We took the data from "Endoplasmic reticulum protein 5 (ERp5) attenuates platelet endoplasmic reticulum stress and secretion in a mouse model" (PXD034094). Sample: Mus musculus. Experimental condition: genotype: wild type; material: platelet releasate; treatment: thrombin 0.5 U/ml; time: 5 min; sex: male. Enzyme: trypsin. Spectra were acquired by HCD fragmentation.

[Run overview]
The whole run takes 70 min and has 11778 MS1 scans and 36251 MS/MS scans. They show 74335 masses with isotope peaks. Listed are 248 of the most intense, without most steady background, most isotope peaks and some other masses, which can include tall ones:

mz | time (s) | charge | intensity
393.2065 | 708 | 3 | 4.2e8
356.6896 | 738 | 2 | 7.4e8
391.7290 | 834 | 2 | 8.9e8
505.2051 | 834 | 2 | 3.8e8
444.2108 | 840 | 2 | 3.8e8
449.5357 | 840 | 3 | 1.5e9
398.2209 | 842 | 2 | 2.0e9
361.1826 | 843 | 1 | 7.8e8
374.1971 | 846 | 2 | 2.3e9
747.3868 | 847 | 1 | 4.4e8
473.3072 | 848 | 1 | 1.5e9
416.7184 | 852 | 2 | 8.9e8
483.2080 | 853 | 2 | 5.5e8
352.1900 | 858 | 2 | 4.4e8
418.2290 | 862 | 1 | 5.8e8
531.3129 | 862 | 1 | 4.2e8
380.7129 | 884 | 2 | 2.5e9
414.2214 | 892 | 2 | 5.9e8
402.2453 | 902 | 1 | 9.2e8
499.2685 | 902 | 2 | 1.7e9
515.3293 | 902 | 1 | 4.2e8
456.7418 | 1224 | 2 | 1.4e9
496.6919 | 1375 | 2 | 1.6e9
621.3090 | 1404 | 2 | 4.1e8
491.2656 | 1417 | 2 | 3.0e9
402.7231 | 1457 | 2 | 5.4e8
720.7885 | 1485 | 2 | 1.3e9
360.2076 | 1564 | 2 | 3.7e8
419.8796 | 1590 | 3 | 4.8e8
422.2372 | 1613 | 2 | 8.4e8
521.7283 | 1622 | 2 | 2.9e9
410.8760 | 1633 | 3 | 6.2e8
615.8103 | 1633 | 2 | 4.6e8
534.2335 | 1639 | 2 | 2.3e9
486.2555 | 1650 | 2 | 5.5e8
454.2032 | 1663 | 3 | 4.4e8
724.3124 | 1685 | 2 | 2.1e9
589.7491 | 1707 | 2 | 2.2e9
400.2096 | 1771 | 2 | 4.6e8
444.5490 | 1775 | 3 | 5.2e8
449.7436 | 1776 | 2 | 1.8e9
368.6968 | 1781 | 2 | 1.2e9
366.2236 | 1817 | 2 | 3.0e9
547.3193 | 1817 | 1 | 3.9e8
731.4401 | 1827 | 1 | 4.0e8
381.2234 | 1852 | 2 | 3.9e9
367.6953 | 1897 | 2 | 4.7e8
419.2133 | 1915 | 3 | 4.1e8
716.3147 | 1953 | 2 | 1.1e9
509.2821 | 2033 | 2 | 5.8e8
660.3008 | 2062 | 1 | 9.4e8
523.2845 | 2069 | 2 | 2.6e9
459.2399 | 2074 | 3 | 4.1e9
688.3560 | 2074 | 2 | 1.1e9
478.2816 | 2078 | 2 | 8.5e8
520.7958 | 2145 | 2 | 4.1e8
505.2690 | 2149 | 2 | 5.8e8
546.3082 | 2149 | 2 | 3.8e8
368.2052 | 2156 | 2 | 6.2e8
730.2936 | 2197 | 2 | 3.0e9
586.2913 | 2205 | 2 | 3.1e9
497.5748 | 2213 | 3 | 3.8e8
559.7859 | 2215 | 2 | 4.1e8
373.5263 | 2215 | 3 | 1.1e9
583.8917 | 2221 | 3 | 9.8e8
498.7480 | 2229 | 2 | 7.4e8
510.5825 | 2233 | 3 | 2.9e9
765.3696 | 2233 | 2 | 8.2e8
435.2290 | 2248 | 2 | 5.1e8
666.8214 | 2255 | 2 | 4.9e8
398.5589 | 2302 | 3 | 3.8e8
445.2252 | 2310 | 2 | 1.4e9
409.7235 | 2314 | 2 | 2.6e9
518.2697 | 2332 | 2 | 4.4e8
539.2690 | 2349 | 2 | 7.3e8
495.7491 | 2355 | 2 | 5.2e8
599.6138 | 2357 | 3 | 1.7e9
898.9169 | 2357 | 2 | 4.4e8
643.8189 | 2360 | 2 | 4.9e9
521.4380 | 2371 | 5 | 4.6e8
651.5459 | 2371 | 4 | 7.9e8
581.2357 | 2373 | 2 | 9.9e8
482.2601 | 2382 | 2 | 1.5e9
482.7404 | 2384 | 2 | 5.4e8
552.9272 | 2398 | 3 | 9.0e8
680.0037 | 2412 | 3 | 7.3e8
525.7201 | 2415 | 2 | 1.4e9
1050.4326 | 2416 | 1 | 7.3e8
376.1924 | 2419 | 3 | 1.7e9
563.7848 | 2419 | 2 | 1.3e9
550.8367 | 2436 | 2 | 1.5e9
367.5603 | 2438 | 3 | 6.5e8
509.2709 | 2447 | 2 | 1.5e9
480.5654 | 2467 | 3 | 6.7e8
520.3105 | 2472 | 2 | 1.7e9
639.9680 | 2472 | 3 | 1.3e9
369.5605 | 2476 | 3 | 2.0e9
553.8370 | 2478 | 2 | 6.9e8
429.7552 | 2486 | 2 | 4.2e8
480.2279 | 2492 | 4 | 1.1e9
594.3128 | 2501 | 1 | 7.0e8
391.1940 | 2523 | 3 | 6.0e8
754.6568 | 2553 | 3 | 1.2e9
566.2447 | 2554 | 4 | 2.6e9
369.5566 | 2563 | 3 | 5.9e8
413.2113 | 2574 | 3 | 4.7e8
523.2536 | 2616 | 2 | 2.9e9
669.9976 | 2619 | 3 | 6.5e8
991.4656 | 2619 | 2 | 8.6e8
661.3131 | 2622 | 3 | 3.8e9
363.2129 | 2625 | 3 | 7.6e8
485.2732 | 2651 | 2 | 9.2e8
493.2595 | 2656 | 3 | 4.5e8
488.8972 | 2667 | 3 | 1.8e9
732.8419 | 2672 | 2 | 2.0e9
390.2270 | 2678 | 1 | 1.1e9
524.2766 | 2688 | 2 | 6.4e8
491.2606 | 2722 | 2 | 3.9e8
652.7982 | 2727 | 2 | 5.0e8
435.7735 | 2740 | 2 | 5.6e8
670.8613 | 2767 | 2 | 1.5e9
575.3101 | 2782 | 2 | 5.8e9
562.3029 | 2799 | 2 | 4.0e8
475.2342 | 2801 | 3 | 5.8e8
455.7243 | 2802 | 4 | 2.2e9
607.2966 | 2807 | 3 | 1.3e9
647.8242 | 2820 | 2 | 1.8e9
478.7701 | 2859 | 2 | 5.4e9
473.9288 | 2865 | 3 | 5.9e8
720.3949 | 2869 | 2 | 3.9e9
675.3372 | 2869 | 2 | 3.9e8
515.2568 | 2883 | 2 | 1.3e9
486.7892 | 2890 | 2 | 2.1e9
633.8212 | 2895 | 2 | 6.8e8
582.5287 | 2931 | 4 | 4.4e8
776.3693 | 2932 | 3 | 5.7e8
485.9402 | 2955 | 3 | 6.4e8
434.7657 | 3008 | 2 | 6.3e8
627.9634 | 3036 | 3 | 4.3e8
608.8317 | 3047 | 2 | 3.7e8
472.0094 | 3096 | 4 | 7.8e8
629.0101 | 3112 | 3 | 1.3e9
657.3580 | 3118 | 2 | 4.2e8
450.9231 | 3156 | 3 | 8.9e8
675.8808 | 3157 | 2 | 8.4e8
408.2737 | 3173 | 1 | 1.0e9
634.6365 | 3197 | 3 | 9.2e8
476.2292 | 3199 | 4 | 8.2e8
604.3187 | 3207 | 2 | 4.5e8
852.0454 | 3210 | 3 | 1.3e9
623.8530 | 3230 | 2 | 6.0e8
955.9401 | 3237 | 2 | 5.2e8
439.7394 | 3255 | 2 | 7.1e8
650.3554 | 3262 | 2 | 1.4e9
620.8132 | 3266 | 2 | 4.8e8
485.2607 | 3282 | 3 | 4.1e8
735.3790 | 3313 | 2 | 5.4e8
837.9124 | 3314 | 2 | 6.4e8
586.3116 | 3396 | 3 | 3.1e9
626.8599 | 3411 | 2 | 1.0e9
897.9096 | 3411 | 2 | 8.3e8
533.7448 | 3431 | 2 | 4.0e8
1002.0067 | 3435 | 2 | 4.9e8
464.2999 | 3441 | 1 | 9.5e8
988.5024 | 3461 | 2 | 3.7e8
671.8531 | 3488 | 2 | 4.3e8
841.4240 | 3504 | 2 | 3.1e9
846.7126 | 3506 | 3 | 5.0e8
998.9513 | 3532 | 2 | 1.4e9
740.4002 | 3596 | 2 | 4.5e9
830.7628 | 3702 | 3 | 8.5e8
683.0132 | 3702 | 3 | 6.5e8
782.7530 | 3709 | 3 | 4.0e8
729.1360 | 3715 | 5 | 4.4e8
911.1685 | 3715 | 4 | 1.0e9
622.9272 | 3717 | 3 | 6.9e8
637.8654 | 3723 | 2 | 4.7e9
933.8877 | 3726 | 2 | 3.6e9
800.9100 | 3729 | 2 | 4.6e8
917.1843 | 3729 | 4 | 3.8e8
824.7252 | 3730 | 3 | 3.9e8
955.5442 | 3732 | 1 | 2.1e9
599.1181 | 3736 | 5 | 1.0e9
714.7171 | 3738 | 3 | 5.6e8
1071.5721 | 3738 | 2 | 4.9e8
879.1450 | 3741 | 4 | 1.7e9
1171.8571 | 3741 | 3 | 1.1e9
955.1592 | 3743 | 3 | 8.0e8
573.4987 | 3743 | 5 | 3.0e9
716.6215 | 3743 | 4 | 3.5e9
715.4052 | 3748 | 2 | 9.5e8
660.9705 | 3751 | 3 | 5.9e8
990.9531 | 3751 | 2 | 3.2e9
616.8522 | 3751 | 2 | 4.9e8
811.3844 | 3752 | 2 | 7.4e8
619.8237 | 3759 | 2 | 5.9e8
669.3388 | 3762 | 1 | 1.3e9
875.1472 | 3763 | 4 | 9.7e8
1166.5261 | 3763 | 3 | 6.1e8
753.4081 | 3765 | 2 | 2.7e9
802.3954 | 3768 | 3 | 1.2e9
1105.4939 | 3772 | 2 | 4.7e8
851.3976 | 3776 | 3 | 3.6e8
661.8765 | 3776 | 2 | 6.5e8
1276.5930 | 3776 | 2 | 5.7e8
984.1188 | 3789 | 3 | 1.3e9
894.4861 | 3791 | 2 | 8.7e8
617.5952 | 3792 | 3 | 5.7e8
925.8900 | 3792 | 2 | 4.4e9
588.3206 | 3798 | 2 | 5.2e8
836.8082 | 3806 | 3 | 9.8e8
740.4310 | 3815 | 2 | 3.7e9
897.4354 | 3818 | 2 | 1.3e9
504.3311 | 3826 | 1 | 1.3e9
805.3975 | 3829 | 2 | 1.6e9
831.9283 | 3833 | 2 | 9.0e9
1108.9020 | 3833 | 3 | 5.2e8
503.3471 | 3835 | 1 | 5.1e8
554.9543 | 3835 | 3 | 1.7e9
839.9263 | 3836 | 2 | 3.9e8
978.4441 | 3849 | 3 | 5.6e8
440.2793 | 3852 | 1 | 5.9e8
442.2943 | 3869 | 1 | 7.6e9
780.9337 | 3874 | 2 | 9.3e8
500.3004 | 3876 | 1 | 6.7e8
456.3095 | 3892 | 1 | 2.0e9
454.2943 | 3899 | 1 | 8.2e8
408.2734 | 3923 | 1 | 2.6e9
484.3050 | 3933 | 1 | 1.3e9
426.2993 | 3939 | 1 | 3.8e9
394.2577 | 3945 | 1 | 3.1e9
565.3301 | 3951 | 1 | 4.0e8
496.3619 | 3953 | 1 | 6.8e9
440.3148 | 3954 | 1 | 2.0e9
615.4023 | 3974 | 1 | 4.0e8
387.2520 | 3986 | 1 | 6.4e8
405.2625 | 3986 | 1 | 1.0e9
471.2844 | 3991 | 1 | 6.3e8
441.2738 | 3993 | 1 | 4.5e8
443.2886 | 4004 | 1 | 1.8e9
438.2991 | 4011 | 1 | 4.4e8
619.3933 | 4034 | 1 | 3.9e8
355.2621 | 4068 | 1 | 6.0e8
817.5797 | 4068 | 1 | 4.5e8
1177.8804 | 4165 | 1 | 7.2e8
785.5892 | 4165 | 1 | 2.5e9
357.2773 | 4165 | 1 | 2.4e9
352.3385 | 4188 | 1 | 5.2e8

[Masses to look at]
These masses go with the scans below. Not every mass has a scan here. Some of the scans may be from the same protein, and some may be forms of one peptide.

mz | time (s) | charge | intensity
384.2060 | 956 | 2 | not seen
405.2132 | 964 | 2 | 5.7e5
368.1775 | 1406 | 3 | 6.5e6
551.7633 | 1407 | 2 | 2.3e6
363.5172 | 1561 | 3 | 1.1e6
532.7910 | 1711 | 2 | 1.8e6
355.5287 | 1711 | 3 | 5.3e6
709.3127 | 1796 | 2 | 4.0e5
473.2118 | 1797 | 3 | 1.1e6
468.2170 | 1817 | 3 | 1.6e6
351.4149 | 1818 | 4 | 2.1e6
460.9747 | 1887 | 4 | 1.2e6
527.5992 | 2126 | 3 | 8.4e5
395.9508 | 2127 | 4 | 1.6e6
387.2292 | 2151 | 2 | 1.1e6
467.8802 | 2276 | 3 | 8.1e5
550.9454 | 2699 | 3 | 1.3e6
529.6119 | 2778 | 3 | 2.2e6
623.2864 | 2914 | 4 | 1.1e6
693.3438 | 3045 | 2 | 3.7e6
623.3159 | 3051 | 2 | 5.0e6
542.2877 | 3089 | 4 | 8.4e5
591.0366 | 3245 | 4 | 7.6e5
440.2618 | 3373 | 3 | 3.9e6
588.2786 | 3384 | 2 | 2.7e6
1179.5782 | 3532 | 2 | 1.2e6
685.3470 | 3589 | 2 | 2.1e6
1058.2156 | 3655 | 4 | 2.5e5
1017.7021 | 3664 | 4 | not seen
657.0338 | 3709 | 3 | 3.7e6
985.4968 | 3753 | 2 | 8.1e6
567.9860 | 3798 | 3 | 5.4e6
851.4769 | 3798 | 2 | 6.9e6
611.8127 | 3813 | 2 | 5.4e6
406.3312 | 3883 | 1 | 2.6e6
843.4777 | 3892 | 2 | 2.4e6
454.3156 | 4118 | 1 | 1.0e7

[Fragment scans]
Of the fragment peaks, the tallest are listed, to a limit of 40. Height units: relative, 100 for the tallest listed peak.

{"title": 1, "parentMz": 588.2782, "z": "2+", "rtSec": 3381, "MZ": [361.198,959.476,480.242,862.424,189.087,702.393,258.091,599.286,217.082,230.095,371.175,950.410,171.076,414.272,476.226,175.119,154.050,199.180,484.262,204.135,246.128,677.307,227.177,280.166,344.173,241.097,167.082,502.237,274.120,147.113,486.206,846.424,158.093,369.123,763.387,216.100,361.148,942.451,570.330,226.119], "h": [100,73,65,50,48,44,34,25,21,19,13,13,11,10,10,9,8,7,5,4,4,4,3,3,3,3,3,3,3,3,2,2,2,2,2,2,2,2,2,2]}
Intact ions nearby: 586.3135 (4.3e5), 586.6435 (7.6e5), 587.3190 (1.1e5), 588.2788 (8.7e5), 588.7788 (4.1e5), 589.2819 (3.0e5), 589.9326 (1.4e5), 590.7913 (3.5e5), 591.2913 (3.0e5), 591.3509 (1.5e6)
Possible identities:
#1 SEPC[+57.0215]LLDWR, probability 99%
Marked peaks: 361.198: y2 | 959.476: y7 | 480.242: y7(2+) | 862.424: y6 | 189.087: a2 | 702.393: y5 | 258.091: PC[+57.0215] internal | 599.286: PC[+57.0215]LLD internal | 217.082: b2 | 230.095: PC[+57.0215]-CO internal | 371.175: PC[+57.0215]L internal | 476.226: y3 | 175.119: y1 | 199.180: LL-CO internal | 484.262: PC[+57.0215]LL internal | 246.128: C[+57.0215]L-CO internal | 227.177: LL internal | 344.173: y2-NH3 | 274.120: C[+57.0215]L internal | 158.093: y1-NH3 | 942.451: y7-NH3

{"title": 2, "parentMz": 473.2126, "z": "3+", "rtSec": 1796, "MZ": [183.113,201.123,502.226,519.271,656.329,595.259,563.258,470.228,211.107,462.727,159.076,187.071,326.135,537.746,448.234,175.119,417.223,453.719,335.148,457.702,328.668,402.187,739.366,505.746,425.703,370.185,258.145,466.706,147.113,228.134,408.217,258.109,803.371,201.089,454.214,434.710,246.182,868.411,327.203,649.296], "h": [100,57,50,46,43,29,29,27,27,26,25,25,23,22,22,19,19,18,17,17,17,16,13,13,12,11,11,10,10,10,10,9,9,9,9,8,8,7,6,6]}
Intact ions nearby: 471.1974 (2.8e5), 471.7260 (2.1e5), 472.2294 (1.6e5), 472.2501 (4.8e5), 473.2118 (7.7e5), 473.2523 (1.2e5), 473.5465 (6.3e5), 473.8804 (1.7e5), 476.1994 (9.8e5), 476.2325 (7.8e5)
Possible identities:
#1 EVDAAEM[+15.9949]HAIC[+57.0215]R, probability 99%
Marked peaks: 201.123: a2 | 502.226: y8(2+) | 519.271: y4 | 656.329: y5 | 595.259: y10(2+) | 563.258: y10-CH4SO(2+) | 470.228: y8-CH4SO(2+) | 211.107: b2-H2O | 159.076: DA-CO internal | 187.071: DA internal | 326.135: b3-H2O | 537.746: y9(2+) | 448.234: y3 | 175.119: y1 | 335.148: y2 | 457.702: y7-H2O(2+) | 328.668: y5(2+) | 402.187: y6(2+) | 739.366: y6-CH4SO | 505.746: y9-CH4SO(2+) | 370.185: y6-CH4SO(2+) | 466.706: y7(2+) | 258.109: DAA internal | 803.371: y6 | 201.089: AE internal | 434.710: y7-CH4SO(2+) | 868.411: y7-CH4SO

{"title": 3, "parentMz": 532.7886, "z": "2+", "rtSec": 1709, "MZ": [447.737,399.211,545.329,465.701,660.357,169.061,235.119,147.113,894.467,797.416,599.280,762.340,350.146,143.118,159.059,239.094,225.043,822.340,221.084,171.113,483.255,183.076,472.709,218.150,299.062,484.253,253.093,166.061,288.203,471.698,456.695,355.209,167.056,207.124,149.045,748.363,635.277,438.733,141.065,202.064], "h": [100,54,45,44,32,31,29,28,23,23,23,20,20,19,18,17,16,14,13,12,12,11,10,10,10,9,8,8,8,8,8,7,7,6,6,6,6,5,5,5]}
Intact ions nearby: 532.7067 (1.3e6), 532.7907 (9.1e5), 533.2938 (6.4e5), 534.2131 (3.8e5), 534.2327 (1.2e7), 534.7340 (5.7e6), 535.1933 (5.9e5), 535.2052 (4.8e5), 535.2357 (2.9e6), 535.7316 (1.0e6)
Possible identities:
#1 VAPHDPTSLK, probability 99%
Marked peaks: 447.737: y8(2+) | 399.211: y7(2+) | 545.329: y5 | 660.357: y6 | 235.119: PH internal | 147.113: y1 | 894.467: y8 | 797.416: y7 | 350.146: PHD internal | 143.118: a2 | 171.113: b2 | 483.255: y9(2+) | 253.093: HD internal | 207.124: PH-CO internal | 635.277: PHDPTS internal | 438.733: y8-H2O(2+)

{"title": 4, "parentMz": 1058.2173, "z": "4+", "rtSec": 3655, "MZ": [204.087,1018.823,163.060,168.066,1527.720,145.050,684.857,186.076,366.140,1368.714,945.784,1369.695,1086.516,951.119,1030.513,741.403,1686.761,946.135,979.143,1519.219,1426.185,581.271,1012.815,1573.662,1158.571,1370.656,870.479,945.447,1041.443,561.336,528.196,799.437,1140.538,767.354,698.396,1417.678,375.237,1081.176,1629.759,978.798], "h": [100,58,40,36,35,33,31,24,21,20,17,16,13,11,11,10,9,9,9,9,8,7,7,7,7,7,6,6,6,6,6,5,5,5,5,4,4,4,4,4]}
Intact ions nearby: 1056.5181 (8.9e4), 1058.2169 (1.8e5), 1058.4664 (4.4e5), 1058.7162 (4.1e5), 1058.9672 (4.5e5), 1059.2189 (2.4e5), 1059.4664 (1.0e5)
Possible identities:
#1 DTVQHWN[+1378.4757]WTSDLPLQC[+57.0215]ATHSVSIR, probability 90%
Marked peaks: 204.087: oxonium HexNAc | 1018.823: Y1(3+) | 168.066: oxonium HexNAc-2H2O | 1527.720: Y1(2+) | 684.857: y12(2+) | 186.076: oxonium HexNAc-H2O | 366.140: oxonium HexHexNAc | 1368.714: y12 | 1086.516: Y2(3+) | 951.119: Y0(3+) | 1030.513: y9 | 741.403: y13(2+) | 1426.185: Y0(2+) | 581.271: b5 | 1158.571: y10 | 870.479: y8 | 561.336: y5 | 528.196: oxonium Hex2HexNAc | 799.437: y7 | 767.354: b6 | 698.396: y6 | 375.237: y3

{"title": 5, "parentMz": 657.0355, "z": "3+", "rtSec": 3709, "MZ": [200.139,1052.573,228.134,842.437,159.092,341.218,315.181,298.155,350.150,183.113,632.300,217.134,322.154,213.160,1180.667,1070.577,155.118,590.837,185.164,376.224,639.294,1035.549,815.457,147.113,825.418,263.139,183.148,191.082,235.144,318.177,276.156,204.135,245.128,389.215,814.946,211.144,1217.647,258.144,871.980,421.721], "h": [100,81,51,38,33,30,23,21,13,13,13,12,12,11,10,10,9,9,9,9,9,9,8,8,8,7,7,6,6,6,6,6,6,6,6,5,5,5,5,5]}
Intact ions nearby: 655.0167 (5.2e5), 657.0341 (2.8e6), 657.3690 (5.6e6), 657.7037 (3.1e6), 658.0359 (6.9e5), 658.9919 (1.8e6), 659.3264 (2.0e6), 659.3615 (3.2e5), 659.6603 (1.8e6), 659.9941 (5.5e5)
Possible identities:
#1 NLIVYWKPLPINEANGK, probability 99%
Marked peaks: 200.139: a2 | 1052.573: y10 | 228.134: b2 | 842.437: y8 | 159.092: W immonium | 341.218: b3 | 315.181: WK internal | 350.150: YW internal | 632.300: y6 | 322.154: YW-CO internal | 213.160: IV internal | 1180.667: y11 | 590.837: y11(2+) | 185.164: IV-CO internal | 376.224: IVY internal | 1035.549: y10-NH3 | 147.113: y1 | 263.139: VY internal | 183.148: PL-CO internal | 235.144: VY-CO internal | 318.177: y3 | 204.135: y2 | 389.215: y4 | 814.946: y14(2+) | 211.144: PL internal | 421.721: y8(2+)

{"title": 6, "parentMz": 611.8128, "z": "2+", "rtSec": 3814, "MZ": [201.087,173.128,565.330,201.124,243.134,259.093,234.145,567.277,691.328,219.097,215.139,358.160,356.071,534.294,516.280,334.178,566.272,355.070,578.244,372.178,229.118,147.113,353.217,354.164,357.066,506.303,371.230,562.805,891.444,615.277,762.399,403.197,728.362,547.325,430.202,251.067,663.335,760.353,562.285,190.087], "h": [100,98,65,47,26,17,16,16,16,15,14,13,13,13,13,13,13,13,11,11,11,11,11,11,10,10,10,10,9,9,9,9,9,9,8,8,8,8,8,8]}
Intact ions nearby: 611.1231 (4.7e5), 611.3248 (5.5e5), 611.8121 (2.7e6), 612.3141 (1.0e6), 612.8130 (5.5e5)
Possible identities:
#1 SIIGYVEELEA, probability 99%
Marked peaks: 201.087: y2-H2O | 173.128: a2 | 201.124: b2 | 243.134: EL internal | 259.093: EE internal | 219.097: y2 | 215.139: EL-CO internal | 358.160: VEE internal | 534.294: b5 | 516.280: b5-H2O | 334.178: IGY internal | 372.178: EEL internal | 229.118: VE internal | 353.217: b4-H2O | 354.164: EEL-H2O internal | 371.230: b4 | 891.444: b8 | 762.399: b7

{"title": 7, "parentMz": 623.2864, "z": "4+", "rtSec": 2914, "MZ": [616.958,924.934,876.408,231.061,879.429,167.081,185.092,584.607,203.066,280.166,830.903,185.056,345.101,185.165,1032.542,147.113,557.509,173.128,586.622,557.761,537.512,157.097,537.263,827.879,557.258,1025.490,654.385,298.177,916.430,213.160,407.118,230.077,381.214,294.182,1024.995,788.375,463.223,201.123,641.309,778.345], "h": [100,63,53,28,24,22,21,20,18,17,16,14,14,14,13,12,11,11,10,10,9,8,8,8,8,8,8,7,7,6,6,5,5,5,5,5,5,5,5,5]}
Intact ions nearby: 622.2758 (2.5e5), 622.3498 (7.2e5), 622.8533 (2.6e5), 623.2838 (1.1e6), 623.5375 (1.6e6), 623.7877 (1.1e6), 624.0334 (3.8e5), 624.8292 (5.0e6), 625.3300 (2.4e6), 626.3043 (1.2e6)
Possible identities:
#1 DDNPSLPPVERPEAEAMC[+57.0215]TSFK, probability 75%
Marked peaks: 616.958: y16(3+) | 924.934: b17(2+) | 876.408: y15(2+) | 231.061: b2 | 167.081: PS-H2O internal | 185.092: PS internal | 584.607: y15(3+) | 203.066: a2 | 280.166: PSL-H2O internal | 345.101: b3 | 147.113: y1 | 173.128: SL-CO internal | 537.512: y19(4+) iso1 | 157.097: PS-CO internal | 537.263: y19(4+) | 827.879: y14(2+) | 1025.490: y18(2+) iso1 | 298.177: PSL internal | 230.077: DN internal | 381.214: y3 | 294.182: y2 | 1024.995: y18(2+) | 201.123: SL internal | 778.345: y13(2+)

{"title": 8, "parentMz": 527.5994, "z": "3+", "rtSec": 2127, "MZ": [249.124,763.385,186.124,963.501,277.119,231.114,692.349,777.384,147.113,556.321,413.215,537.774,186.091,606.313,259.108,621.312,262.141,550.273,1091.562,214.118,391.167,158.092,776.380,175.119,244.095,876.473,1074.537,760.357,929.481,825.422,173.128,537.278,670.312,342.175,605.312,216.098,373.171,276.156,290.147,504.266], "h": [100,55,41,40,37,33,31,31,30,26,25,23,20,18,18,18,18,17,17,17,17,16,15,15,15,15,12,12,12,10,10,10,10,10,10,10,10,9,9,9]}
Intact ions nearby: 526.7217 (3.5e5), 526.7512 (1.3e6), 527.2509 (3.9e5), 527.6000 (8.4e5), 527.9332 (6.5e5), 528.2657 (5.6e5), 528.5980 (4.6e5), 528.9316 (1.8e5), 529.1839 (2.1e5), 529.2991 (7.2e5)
Possible identities:
#1 FENVQSLAAAHHEK, probability 99%
Marked peaks: 249.124: a2 | 763.385: y7 | 186.124: NV-CO internal | 963.501: y9 | 277.119: b2 | 692.349: y6 | 147.113: y1 | 413.215: y3 | 537.774: y10-NH3(2+) | 259.108: b2-H2O | 621.312: y5 | 550.273: y4 | 1091.562: y10 | 214.118: NV internal | 391.167: b3 | 244.095: EN internal | 876.473: y8 | 1074.537: y10-NH3 | 537.278: y10-H2O(2+) | 342.175: NVQ internal | 216.098: QS internal | 276.156: y2

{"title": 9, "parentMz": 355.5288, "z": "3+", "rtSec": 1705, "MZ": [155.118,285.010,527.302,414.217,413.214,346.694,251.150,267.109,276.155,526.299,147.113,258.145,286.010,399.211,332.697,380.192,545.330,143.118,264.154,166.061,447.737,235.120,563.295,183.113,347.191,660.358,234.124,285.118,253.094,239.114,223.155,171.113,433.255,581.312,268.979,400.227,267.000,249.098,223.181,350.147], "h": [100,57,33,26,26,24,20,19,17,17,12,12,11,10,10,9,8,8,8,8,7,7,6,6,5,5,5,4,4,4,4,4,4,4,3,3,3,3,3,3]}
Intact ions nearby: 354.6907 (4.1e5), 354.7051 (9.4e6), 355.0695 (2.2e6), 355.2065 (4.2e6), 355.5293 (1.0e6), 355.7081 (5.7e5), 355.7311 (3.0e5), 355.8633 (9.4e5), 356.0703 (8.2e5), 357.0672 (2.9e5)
The same neutral mass as scan 3, in a different charge state and at about the same time. Recurring here: scan 3's b2, y1, y5, y6, y7(2+) and y8(2+).
Possible identities:
#1 VAPHDPTSLK, probability 90%
Marked peaks: 147.113: y1 | 399.211: y7(2+) | 545.330: y5 | 143.118: a2 | 447.737: y8(2+) | 660.358: y6 | 171.113: b2

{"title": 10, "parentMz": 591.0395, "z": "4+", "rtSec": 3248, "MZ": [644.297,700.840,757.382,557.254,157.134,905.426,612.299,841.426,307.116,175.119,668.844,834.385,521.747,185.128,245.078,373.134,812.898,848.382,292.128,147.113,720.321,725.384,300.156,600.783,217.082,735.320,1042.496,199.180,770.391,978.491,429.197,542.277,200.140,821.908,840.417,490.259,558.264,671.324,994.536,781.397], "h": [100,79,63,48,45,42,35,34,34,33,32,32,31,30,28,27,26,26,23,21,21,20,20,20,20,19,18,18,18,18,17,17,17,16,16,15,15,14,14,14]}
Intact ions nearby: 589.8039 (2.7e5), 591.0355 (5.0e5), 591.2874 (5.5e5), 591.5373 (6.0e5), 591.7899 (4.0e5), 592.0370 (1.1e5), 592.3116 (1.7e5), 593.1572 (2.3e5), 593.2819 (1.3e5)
Possible identities:
#1 LADEQYQLLSSAHAVEM[+15.9949]FHR, probability 99%
Marked peaks: 644.297: y11(2+) | 700.840: y12(2+) | 757.382: y13(2+) | 557.254: b5 | 157.134: a2 | 905.426: y7 | 612.299: y11-CH4SO(2+) | 841.426: y7-CH4SO | 175.119: y1 | 668.844: y12-CH4SO(2+) | 834.385: y6 | 521.747: y8(2+) | 185.128: b2 | 245.078: DE internal | 373.134: DEQ internal | 812.898: y14-NH3(2+) | 848.382: b7 | 292.128: QY internal | 720.321: b6 | 725.384: y13-CH4SO(2+) | 300.156: b3 | 600.783: y10(2+) | 217.082: DE-CO internal | 735.320: y5 | 1042.496: y8 | 770.391: y6-CH4SO | 978.491: y8-CH4SO | 429.197: b4 | 671.324: y5-CH4SO

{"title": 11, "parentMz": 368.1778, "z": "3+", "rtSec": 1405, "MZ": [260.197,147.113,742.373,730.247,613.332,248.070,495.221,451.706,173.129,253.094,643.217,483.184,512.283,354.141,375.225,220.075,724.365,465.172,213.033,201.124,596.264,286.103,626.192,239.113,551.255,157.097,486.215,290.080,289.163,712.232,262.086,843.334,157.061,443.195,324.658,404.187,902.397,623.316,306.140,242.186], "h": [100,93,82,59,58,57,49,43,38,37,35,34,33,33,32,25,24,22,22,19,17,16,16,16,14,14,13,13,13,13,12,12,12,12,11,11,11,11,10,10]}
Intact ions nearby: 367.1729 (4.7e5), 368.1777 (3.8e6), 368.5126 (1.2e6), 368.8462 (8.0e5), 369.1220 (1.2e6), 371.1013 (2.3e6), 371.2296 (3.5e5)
Possible identities:
#1 LSC[+57.0215]ETHDLK, probability 99%
Marked peaks: 260.197: y2 | 147.113: y1 | 742.373: y6 | 613.332: y5 | 248.070: SC[+57.0215] internal | 495.221: y8(2+) | 451.706: y7(2+) | 173.129: a2 | 253.094: HD internal | 483.184: ETHD internal | 512.283: y4 | 354.141: THD internal | 375.225: y3 | 220.075: SC[+57.0215]-CO internal | 724.365: y6-H2O | 201.124: b2 | 239.113: TH internal | 486.215: y8-H2O(2+) | 290.080: C[+57.0215]E internal | 262.086: C[+57.0215]E-CO internal | 843.334: b7 | 443.195: y7-NH3(2+) | 902.397: y7 | 242.186: y2-H2O

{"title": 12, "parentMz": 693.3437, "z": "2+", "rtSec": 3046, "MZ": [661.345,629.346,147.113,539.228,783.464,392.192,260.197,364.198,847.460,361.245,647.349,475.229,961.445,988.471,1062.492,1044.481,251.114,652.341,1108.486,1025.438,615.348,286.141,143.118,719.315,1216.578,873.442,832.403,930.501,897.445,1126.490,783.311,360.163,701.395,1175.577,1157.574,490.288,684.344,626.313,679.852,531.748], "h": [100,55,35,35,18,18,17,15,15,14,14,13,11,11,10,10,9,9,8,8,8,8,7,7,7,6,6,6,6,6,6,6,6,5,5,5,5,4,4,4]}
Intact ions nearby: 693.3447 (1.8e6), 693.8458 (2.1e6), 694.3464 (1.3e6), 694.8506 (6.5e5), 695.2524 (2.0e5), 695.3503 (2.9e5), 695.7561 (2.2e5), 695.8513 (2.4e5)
Possible identities:
#1 LDGSH[+15.9949]QELETLK, probability 35%
Marked peaks: 147.113: y1 | 260.197: y2 | 361.245: y3 | 1108.486: b10-H2O | 1025.438: b9 | 286.141: b3 | 1126.490: b10 | 1157.574: y10 | 490.288: y4 | 684.344: precursor-H2O(2+)

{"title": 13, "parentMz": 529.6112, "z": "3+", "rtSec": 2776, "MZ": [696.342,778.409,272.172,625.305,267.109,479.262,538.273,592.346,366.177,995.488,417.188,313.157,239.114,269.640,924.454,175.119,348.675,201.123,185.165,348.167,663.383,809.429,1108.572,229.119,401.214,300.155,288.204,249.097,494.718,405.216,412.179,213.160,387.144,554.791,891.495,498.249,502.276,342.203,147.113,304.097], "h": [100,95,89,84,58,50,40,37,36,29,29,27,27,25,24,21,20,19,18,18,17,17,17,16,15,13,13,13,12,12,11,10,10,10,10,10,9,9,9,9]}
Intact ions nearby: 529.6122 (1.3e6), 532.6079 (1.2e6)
Possible identities:
#1 HEVILADIASHEPR, probability 90%
Marked peaks: 696.342: y6 | 778.409: b7 | 272.172: y2 | 625.305: y5 | 267.109: b2 | 479.262: b4 | 538.273: y4 | 592.346: b5 | 366.177: b3 | 995.488: y9 | 313.157: y5(2+) | 239.114: a2 | 269.640: y4(2+) | 924.454: y8 | 175.119: y1 | 348.675: y6(2+) | 201.123: EV-CO internal | 185.165: VI-CO internal | 348.167: b3-H2O | 663.383: b6 | 809.429: y7 | 1108.572: y10 | 229.119: EV internal | 401.214: y3 | 300.155: LAD internal | 249.097: b2-H2O | 405.216: y7(2+) | 213.160: VI internal | 554.791: y10(2+) | 891.495: b8 | 498.249: y9(2+) | 342.203: EVI internal

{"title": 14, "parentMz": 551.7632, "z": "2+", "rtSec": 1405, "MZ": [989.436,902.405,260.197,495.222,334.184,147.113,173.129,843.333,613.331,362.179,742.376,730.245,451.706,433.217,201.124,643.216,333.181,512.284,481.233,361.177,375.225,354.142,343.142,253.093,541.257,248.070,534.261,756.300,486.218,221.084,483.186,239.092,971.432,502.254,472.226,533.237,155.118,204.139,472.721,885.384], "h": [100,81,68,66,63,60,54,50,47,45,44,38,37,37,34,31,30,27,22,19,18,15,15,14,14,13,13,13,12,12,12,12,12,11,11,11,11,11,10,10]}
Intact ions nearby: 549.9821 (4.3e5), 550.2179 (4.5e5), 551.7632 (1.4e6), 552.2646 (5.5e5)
Same neutral mass as scan 11, at another charge and at about the same time. Shared peaks include that scan's y2, y3, y4, y5, y6, y7, y7(2+) and y8(2+).
Possible identities:
#1 LSC[+57.0215]ETHDLK, probability 99%
Marked peaks: 989.436: y8 | 902.405: y7 | 260.197: y2 | 495.222: y8(2+) | 147.113: y1 | 173.129: a2 | 843.333: b7 | 613.331: y5 | 742.376: y6 | 451.706: y7(2+) | 201.124: b2 | 512.284: y4 | 375.225: y3 | 354.142: THD internal | 343.142: b3-H2O | 253.093: HD internal | 248.070: SC[+57.0215] internal | 486.218: y8-H2O(2+) | 483.186: ETHD internal | 971.432: y8-H2O | 885.384: y7-NH3

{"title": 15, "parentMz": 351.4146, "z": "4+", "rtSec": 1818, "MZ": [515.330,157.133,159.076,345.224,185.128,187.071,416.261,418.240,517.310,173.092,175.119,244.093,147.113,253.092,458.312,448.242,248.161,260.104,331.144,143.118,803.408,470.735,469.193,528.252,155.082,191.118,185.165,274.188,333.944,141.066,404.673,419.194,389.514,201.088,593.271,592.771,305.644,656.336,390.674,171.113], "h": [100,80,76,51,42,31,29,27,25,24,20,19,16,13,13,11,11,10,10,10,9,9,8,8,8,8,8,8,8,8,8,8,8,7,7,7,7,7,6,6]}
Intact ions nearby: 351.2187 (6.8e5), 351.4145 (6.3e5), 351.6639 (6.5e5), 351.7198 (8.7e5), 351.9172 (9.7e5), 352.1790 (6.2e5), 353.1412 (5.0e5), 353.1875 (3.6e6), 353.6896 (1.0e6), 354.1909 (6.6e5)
Possible identities:
#1 FAEDHFAHEATK, probability 90%
Marked peaks: 147.113: y1 | 448.242: y4 | 248.161: y2 | 803.408: y7 | 470.735: y8(2+) | 528.252: y9(2+) | 191.118: a2 | 419.194: y11(3+) | 593.271: y10(2+) iso1 | 592.771: y10(2+) | 656.336: y6

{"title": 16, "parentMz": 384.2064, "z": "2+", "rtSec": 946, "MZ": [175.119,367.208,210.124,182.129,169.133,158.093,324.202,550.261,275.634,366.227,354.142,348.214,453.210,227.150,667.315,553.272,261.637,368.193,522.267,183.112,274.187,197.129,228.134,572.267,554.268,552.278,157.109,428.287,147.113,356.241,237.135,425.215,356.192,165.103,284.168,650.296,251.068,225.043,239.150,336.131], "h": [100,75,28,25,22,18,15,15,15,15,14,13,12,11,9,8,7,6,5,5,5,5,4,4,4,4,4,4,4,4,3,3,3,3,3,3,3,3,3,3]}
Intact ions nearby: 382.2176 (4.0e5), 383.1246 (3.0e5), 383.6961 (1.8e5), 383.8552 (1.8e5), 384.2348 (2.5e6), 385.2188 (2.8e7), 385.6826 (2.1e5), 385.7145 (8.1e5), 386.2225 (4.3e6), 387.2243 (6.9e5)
Possible identities: none found

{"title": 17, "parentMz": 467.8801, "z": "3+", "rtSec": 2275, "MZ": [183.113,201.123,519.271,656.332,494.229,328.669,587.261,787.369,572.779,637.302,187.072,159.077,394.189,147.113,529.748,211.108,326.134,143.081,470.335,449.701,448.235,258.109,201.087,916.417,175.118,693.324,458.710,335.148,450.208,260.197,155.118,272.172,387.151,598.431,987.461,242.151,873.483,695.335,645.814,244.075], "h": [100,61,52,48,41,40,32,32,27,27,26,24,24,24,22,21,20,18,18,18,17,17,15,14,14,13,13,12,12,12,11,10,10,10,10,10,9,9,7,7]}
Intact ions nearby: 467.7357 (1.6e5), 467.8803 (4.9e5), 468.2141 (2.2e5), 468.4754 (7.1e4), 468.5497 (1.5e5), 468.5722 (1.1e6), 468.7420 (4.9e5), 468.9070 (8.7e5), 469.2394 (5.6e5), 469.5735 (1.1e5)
Relative to scan 2, the neutral mass is about 16.00 Da lighter. The peaks in common include that scan's y1, y2, y3, y4, y5 and y5(2+). Shifted by that mass, divided by the ion's charge: that scan's y6 to 787.369, y6(2+) to 394.189, y7(2+) to 458.710, y8(2+) to 494.229, y9(2+) to 529.748.
Possible identities:
#1 EVDAAEMHAIC[+57.0215]R, probability 99%
Marked peaks: 201.123: a2 | 519.271: y4 | 656.332: y5 | 494.229: y8(2+) | 328.669: y5(2+) | 587.261: y10(2+) | 787.369: y6 | 187.072: DA internal | 159.077: DA-CO internal | 394.189: y6(2+) | 529.748: y9(2+) | 211.108: b2-H2O | 326.134: b3-H2O | 143.081: AA internal | 449.701: y7-H2O(2+) | 448.235: y3 | 258.109: DAA internal | 201.087: AE internal | 916.417: y7 | 175.118: y1 | 458.710: y7(2+) | 335.148: y2 | 387.151: DAAE internal | 987.461: y8

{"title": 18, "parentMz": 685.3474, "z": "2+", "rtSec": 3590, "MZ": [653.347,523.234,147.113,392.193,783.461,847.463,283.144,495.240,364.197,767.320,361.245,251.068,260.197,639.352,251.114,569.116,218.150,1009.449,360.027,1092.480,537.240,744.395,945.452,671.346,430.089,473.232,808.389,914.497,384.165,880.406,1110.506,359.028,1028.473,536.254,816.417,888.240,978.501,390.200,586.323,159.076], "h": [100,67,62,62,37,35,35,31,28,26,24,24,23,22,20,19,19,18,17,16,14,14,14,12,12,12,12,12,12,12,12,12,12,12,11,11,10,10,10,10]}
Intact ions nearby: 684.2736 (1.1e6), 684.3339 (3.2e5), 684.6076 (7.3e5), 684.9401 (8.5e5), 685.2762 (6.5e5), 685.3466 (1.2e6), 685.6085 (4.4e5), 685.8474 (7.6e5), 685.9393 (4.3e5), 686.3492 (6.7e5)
Possible identities:
#1 LDGSHQELETLK, probability 90%
Marked peaks: 147.113: y1 | 767.320: b7 | 361.245: y3 | 260.197: y2 | 1009.449: b9 | 1092.480: b10-H2O | 384.165: b7(2+) | 880.406: b8 | 1110.506: b10

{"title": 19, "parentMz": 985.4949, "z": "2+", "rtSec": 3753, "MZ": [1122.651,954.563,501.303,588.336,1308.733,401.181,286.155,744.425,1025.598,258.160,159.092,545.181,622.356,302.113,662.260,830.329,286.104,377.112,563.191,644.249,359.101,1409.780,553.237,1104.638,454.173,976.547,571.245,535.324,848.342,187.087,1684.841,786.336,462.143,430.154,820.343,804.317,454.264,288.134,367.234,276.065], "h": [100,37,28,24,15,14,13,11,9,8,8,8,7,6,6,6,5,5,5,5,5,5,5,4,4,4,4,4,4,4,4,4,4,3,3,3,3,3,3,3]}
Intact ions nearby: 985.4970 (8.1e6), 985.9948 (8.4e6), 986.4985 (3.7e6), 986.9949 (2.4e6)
Possible identities:
#1 VWDC[+57.0215]TWPAPLGVSPGTVK, probability 99%
Marked peaks: 1122.651: y12 | 954.563: y10 | 501.303: y5 | 588.336: y6 | 1308.733: y13 | 401.181: b3 | 286.155: b2 | 744.425: y8 | 1025.598: y11 | 258.160: a2 | 159.092: W immonium | 302.113: WD internal | 662.260: b5 | 830.329: b6-H2O | 377.112: DC[+57.0215]T internal | 563.191: WDC[+57.0215]T internal | 644.249: b5-H2O | 359.101: DC[+57.0215]T-H2O internal | 1409.780: y14 | 1104.638: y12-H2O | 535.324: PAPLGV internal | 848.342: b6 | 1684.841: y16 | 462.143: WDC[+57.0215] internal | 820.343: a6 | 454.264: PLGVS internal | 288.134: TW internal | 367.234: PLGV internal | 276.065: DC[+57.0215] internal

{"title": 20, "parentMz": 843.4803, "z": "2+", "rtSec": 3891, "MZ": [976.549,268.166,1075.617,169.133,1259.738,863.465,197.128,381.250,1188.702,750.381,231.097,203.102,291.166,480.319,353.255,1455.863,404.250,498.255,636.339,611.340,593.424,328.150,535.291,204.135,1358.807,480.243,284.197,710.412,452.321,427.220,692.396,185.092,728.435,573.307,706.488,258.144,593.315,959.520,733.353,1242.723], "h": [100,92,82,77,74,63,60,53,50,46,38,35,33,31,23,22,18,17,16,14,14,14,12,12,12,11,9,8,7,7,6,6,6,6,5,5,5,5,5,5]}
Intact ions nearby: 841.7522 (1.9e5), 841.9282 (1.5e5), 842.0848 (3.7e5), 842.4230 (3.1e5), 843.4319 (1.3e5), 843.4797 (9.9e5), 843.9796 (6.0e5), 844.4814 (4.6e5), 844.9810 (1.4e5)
Possible identities:
#1 TEPVALVLLNTMLSGK, probability 99%
Marked peaks: 976.549: y9 | 268.166: PVA internal | 1075.617: y10 | 169.133: PV-CO internal | 1259.738: y12 | 863.465: y8 | 197.128: PV internal | 381.250: PVAL internal | 1188.702: y11 | 750.381: y7 | 231.097: b2 | 203.102: a2 | 291.166: y3 | 480.319: PVALV internal | 1455.863: y14 | 404.250: y4 | 498.255: b5 | 636.339: y6 | 611.340: b6 | 328.150: b3 | 535.291: y5 | 204.135: y2 | 1358.807: y13 | 480.243: b5-H2O | 284.197: VAL internal | 710.412: b7 | 427.220: b4 | 692.396: b7-H2O | 728.435: y14(2+) | 258.144: LSG internal | 959.520: y9-NH3 | 733.353: y7-NH3 | 1242.723: y12-NH3

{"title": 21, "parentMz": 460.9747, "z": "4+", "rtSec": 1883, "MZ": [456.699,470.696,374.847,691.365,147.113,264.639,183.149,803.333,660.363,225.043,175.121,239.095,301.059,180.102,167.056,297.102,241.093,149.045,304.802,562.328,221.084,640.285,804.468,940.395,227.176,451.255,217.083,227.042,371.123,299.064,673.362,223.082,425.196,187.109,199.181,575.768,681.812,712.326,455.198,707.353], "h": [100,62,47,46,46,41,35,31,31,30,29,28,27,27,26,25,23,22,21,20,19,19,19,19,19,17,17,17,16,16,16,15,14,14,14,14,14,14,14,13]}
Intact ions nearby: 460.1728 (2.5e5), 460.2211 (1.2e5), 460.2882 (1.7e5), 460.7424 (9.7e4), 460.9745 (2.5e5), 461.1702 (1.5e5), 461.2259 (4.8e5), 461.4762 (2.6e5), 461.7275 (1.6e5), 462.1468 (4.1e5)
Possible identities:
#1 DRFHSC[+57.0215]HPLETTNVK, probability 90%
Marked peaks: 470.696: b7(2+) | 691.365: y6 | 147.113: y1 | 803.333: b6 | 562.328: y5 | 640.285: b10(2+) | 940.395: b7 | 451.255: y8(2+) | 673.362: y6-H2O | 575.768: b9(2+) | 681.812: b11-H2O(2+)

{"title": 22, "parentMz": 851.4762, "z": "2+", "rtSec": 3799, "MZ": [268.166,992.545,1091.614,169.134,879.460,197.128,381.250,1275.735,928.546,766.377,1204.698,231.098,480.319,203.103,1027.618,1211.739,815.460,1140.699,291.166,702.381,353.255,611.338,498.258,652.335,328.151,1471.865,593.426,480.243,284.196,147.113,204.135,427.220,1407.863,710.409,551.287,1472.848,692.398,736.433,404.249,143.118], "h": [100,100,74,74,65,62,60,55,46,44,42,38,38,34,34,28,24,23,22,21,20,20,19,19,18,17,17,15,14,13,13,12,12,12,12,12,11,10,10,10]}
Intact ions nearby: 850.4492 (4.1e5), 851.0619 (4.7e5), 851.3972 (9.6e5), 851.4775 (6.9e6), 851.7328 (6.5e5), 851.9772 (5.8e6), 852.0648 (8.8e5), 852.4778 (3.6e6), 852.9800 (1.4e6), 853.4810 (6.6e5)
Relative to scan 20, the neutral mass is about 15.99 Da heavier. Shared peaks include scan 20's b3, b4, b5, b6, b7, y2, y3 and y4. Moved by the same mass: that scan's y5 to 551.287, y6 to 652.335, y7 to 766.377, y8 to 879.460, y9 to 992.545.
Possible identities:
#1 TEPVALVLLNTM[+15.9949]LSGK, probability 99%
Marked peaks: 268.166: PVA internal | 992.545: y9 | 1091.614: y10 | 169.134: PV-CO internal | 879.460: y8 | 197.128: PV internal | 381.250: PVAL internal | 1275.735: y12 | 928.546: y9-CH4SO | 766.377: y7 | 1204.698: y11 | 231.098: b2 | 480.319: PVALV internal | 203.103: a2 | 1027.618: y10-CH4SO | 1211.739: y12-CH4SO | 815.460: y8-CH4SO | 1140.699: y11-CH4SO | 291.166: y3 | 702.381: y7-CH4SO | 611.338: b6 | 498.258: b5 | 652.335: y6 | 328.151: b3 | 1471.865: y14 | 480.243: b5-H2O | 284.196: VAL internal | 147.113: y1 | 204.135: y2 | 427.220: b4 | 1407.863: y14-CH4SO | 710.409: b7 | 551.287: y5 | 692.398: b7-H2O | 736.433: y14(2+) | 404.249: y4

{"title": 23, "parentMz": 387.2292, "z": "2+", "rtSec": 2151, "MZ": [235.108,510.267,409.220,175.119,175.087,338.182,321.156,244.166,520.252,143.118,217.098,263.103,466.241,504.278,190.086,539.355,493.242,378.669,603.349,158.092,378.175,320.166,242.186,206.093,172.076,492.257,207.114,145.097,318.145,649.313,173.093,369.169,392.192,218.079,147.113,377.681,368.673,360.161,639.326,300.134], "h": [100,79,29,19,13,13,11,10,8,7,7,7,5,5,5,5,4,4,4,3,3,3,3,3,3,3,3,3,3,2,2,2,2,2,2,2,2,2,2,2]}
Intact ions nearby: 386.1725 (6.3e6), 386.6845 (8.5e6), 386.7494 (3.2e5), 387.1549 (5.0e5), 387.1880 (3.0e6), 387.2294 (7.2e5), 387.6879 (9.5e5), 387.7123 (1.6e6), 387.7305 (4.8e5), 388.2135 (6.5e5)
Possible identities: unknown

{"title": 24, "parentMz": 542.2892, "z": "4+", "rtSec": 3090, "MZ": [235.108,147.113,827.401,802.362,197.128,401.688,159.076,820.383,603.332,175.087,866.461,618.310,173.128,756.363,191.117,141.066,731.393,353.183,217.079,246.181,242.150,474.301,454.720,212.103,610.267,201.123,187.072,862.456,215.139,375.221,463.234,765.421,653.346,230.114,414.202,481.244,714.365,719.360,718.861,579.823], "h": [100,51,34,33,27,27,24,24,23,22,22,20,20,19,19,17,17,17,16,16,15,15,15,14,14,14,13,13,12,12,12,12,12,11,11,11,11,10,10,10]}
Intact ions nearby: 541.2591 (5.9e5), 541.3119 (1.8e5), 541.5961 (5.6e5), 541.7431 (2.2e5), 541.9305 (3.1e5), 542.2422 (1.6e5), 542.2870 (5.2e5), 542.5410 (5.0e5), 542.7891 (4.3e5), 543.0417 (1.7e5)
Possible identities:
#1 LSEIAELKDQLVAGEHSQAK, probability 90%
Marked peaks: 147.113: y1 | 827.401: y8 | 173.128: a2 | 756.363: y7 | 201.123: b2 | 862.456: y16(2+) | 414.202: y8(2+)

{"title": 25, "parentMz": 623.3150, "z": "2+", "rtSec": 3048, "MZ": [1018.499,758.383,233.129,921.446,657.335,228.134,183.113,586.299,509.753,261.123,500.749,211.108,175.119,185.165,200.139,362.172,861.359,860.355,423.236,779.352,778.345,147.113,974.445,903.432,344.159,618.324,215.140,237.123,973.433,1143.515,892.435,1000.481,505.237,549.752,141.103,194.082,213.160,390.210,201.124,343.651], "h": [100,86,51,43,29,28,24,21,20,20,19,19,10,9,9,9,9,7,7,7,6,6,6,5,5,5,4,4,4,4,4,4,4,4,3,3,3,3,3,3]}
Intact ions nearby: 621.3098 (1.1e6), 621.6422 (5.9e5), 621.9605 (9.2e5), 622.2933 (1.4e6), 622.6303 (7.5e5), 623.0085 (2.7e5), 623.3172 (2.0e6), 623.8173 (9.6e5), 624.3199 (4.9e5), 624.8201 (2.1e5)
Possible identities:
#1 LNPYTAYTFR, probability 99%
Marked peaks: 1018.499: y8 | 758.383: y6 | 233.129: PY-CO internal | 921.446: y7 | 657.335: y5 | 228.134: b2 | 586.299: y4 | 509.753: y8(2+) | 261.123: PY internal | 500.749: y8-H2O(2+) | 211.108: b2-NH3 | 175.119: y1 | 200.139: a2 | 362.172: PYT internal | 423.236: y3 | 903.432: y7-H2O | 344.159: PYT-H2O internal | 1000.481: y8-H2O

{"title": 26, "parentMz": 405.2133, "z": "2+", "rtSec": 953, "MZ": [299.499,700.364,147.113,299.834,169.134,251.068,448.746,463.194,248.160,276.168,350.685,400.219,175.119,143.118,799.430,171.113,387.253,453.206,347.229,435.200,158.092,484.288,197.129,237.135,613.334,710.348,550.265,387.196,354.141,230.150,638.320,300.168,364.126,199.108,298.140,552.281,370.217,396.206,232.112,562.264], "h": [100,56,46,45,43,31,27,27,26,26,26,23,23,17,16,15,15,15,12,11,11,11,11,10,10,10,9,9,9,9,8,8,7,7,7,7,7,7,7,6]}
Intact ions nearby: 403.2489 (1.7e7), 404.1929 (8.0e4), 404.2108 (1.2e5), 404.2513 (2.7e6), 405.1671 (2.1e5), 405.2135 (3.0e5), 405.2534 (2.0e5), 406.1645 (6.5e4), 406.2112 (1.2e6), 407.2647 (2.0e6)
Possible identities:
#1 S[-18.0106]M[+15.9949]FVVTK, probability 85%
Marked peaks: 147.113: y1 | 463.194: b4 | 248.160: y2 | 347.229: y3 | 435.200: a4 | 230.150: y2-H2O | 364.126: b3 | 396.206: precursor-H2O(2+) | 562.264: b5

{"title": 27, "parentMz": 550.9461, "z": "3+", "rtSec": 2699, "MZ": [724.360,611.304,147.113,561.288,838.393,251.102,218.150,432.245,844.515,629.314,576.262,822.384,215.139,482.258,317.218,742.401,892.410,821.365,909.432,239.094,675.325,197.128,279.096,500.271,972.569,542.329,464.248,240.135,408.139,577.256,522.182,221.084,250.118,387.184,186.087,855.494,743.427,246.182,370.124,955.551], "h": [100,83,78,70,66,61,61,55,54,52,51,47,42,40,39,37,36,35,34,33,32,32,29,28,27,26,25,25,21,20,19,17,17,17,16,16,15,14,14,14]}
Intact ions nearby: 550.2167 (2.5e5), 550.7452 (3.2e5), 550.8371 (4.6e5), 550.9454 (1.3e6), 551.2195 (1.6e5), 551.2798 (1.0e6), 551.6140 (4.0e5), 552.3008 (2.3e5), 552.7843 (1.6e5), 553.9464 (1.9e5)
Possible identities:
#1 EIKEEIANYEDVAK, probability 99%
Marked peaks: 611.304: b5-H2O | 147.113: y1 | 561.288: y5 | 838.393: y7 | 218.150: y2 | 432.245: y4 | 629.314: b5 | 215.139: a2 | 482.258: b4-H2O | 317.218: y3 | 742.401: b6 | 892.410: y8-NH3 | 821.365: y7-NH3 | 909.432: y8 | 500.271: b4 | 464.248: b8(2+) | 408.139: YED internal | 522.182: NYED internal | 186.087: AN internal

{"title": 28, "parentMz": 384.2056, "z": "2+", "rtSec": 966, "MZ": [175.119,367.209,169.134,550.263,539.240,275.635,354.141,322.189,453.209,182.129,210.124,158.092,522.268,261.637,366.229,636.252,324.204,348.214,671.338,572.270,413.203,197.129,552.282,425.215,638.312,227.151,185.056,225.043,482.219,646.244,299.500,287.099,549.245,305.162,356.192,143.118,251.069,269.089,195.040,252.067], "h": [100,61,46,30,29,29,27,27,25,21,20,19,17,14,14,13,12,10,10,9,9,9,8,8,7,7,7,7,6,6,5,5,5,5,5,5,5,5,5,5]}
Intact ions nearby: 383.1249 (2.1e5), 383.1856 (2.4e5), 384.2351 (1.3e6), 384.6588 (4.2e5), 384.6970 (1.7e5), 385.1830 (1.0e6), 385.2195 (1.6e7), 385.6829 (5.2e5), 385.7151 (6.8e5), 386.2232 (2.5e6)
Possible identities: unassigned

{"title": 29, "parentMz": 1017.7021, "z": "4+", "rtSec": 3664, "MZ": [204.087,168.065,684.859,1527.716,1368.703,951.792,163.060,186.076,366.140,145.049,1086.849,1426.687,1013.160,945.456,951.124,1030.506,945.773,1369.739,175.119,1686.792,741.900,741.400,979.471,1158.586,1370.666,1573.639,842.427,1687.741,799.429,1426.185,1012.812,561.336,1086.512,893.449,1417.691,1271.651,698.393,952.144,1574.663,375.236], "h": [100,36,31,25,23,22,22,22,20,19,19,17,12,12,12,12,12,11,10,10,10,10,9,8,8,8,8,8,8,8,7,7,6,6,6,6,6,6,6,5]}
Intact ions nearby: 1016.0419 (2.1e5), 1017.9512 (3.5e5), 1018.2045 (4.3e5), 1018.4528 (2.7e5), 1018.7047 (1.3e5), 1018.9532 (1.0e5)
Possible identities:
#1 DTVQHWN[+1216.4229]WTSDLPLQC[+57.0215]ATHSVSIR, probability 90%
Marked peaks: 204.087: oxonium HexNAc | 168.065: oxonium HexNAc-2H2O | 684.859: y12(2+) | 1527.716: Y1(2+) | 1368.703: y12 | 186.076: oxonium HexNAc-H2O | 366.140: oxonium HexHexNAc | 1086.849: Y2(3+) iso1 | 1426.687: Y0(2+) iso1 | 951.124: Y0(3+) | 1030.506: y9 | 175.119: y1 | 741.900: y13(2+) iso1 | 741.400: y13(2+) | 1158.586: y10 | 842.427: y15(2+) | 799.429: y7 | 1426.185: Y0(2+) | 561.336: y5 | 1086.512: Y2(3+) | 1271.651: y11 | 698.393: y6 | 375.236: y3

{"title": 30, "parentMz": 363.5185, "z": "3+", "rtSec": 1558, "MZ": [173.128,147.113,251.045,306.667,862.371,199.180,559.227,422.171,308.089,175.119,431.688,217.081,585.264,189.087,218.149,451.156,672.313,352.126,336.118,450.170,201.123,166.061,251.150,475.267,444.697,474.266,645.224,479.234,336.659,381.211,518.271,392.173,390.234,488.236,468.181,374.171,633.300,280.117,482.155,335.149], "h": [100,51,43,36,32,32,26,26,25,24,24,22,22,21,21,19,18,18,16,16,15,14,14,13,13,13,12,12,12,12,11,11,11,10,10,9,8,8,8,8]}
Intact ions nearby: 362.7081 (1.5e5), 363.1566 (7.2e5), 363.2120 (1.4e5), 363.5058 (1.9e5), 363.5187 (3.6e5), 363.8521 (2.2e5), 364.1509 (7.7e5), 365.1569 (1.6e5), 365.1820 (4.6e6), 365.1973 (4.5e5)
Possible identities:
#1 LIDNDHYAK, probability 99%
Marked peaks: 147.113: y1 | 862.371: y7 | 199.180: a2 | 431.688: y7(2+) | 218.149: y2 | 201.123: y2-NH3 | 381.211: y3 | 518.271: y4 | 488.236: y8(2+) | 374.171: y6(2+) | 633.300: y5

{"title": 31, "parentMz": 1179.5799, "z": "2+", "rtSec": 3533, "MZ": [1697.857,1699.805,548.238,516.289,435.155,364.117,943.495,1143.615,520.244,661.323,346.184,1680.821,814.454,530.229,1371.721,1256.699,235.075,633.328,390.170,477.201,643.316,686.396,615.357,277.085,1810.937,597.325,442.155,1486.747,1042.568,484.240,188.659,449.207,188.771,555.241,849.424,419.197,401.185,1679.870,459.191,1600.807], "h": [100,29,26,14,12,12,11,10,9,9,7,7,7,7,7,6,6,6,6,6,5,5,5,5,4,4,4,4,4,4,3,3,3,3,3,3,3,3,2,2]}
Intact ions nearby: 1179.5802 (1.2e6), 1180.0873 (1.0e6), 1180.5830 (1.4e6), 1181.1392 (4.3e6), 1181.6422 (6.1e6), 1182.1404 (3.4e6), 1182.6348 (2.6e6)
Possible identities:
#1 IASM[+15.9949]EIPNDDITVEQAVGLGNR, probability 99%
Marked peaks: 1697.857: y16 | 548.238: b5 | 516.289: y5 | 435.155: ASM[+15.9949]E internal | 364.117: SM[+15.9949]E internal | 943.495: y9 | 1143.615: y11 | 520.244: a5 | 661.323: b6 | 346.184: y3 | 1680.821: y16-NH3 | 814.454: y8 | 530.229: b5-H2O | 1371.721: y13 | 1256.699: y12 | 235.075: SM[+15.9949] internal | 633.328: a6 | 390.170: M[+15.9949]EI internal | 477.201: SM[+15.9949]EI internal | 643.316: b6-H2O | 686.396: y7 | 615.357: y6 | 277.085: M[+15.9949]E internal | 1810.937: y17 | 597.325: b6-CH4SO | 442.155: PNDD internal | 1486.747: y14 | 1042.568: y10 | 484.240: b5-CH4SO | 555.241: PNDDI internal | 849.424: y16(2+) | 419.197: b4 | 401.185: b4-H2O | 1600.807: y15

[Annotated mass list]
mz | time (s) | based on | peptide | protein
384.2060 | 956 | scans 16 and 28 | no label | -
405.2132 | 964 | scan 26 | S[-18.0106]M[+15.9949]FVVTK | Lifr
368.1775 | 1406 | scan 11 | LSC[+57.0215]ETHDLK | Lifr
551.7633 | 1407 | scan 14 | LSC[+57.0215]ETHDLK | Lifr
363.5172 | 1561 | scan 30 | LIDNDHYAK | Spta1
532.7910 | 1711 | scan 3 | VAPHDPTSLK | Lifr
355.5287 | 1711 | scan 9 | VAPHDPTSLK | Lifr
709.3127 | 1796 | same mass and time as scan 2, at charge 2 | EVDAAEM[+15.9949]HAIC[+57.0215]R | Sod3
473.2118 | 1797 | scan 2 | EVDAAEM[+15.9949]HAIC[+57.0215]R | Sod3
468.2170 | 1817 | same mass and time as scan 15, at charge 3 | FAEDHFAHEATK | Spta1
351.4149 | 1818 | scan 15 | FAEDHFAHEATK | Spta1
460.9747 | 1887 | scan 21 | DRFHSC[+57.0215]HPLETTNVK | Lifr
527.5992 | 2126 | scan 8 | FENVQSLAAAHHEK | Spta1
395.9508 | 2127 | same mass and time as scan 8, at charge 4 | FENVQSLAAAHHEK | Spta1
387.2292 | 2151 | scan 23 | no label | -
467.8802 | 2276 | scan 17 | EVDAAEMHAIC[+57.0215]R | Sod3
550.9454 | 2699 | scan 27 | EIKEEIANYEDVAK | Cpq
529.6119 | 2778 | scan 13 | HEVILADIASHEPR | Spta1
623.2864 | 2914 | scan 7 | DDNPSLPPVERPEAEAMC[+57.0215]TSFK (uncertain) | -
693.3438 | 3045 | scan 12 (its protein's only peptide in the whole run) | LDGSH[+15.9949]QELETLK (only a guess) | Zwint, if the peptide is right (rests on one peptide)
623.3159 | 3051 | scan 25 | LNPYTAYTFR | Lifr
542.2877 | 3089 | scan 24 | LSEIAELKDQLVAGEHSQAK | Spta1
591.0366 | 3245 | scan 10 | LADEQYQLLSSAHAVEM[+15.9949]FHR | Spta1
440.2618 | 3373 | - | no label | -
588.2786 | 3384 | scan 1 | SEPC[+57.0215]LLDWR | Lifr
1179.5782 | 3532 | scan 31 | IASM[+15.9949]EIPNDDITVEQAVGLGNR | Lifr
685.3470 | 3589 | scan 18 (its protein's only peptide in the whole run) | LDGSHQELETLK | Zwint (rests on one peptide)
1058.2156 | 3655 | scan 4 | DTVQHWN[+1378.4757]WTSDLPLQC[+57.0215]ATHSVSIR | Lifr
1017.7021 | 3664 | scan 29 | DTVQHWN[+1216.4229]WTSDLPLQC[+57.0215]ATHSVSIR | Lifr
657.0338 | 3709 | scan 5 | NLIVYWKPLPINEANGK | Lifr
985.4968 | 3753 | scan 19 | VWDC[+57.0215]TWPAPLGVSPGTVK | Lifr
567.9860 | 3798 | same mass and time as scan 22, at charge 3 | TEPVALVLLNTM[+15.9949]LSGK | Lifr
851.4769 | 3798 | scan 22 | TEPVALVLLNTM[+15.9949]LSGK | Lifr
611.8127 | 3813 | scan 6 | SIIGYVEELEA | a variant or close relative of Lifr
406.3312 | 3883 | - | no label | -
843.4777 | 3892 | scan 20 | TEPVALVLLNTMLSGK | Lifr
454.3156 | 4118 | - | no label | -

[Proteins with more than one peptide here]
- Scans 1, 3, 4, 5, 6, 9, 11, 14, 19, 20, 21, 22, 25, 26, 29 and 31: 12 peptides of Leukemia inhibitory factor receptor (Lifr, P42703) or of its close relatives.
- Scans 8, 10, 13, 15, 24 and 30: 6 peptides of Spectrin alpha chain, erythrocytic 1 (Spta1, P08032). These scans cover residues 117-128, 833-846, 1169-1188, 1458-1466, 1693-1706 and 1981-2000 of its 2415 residues.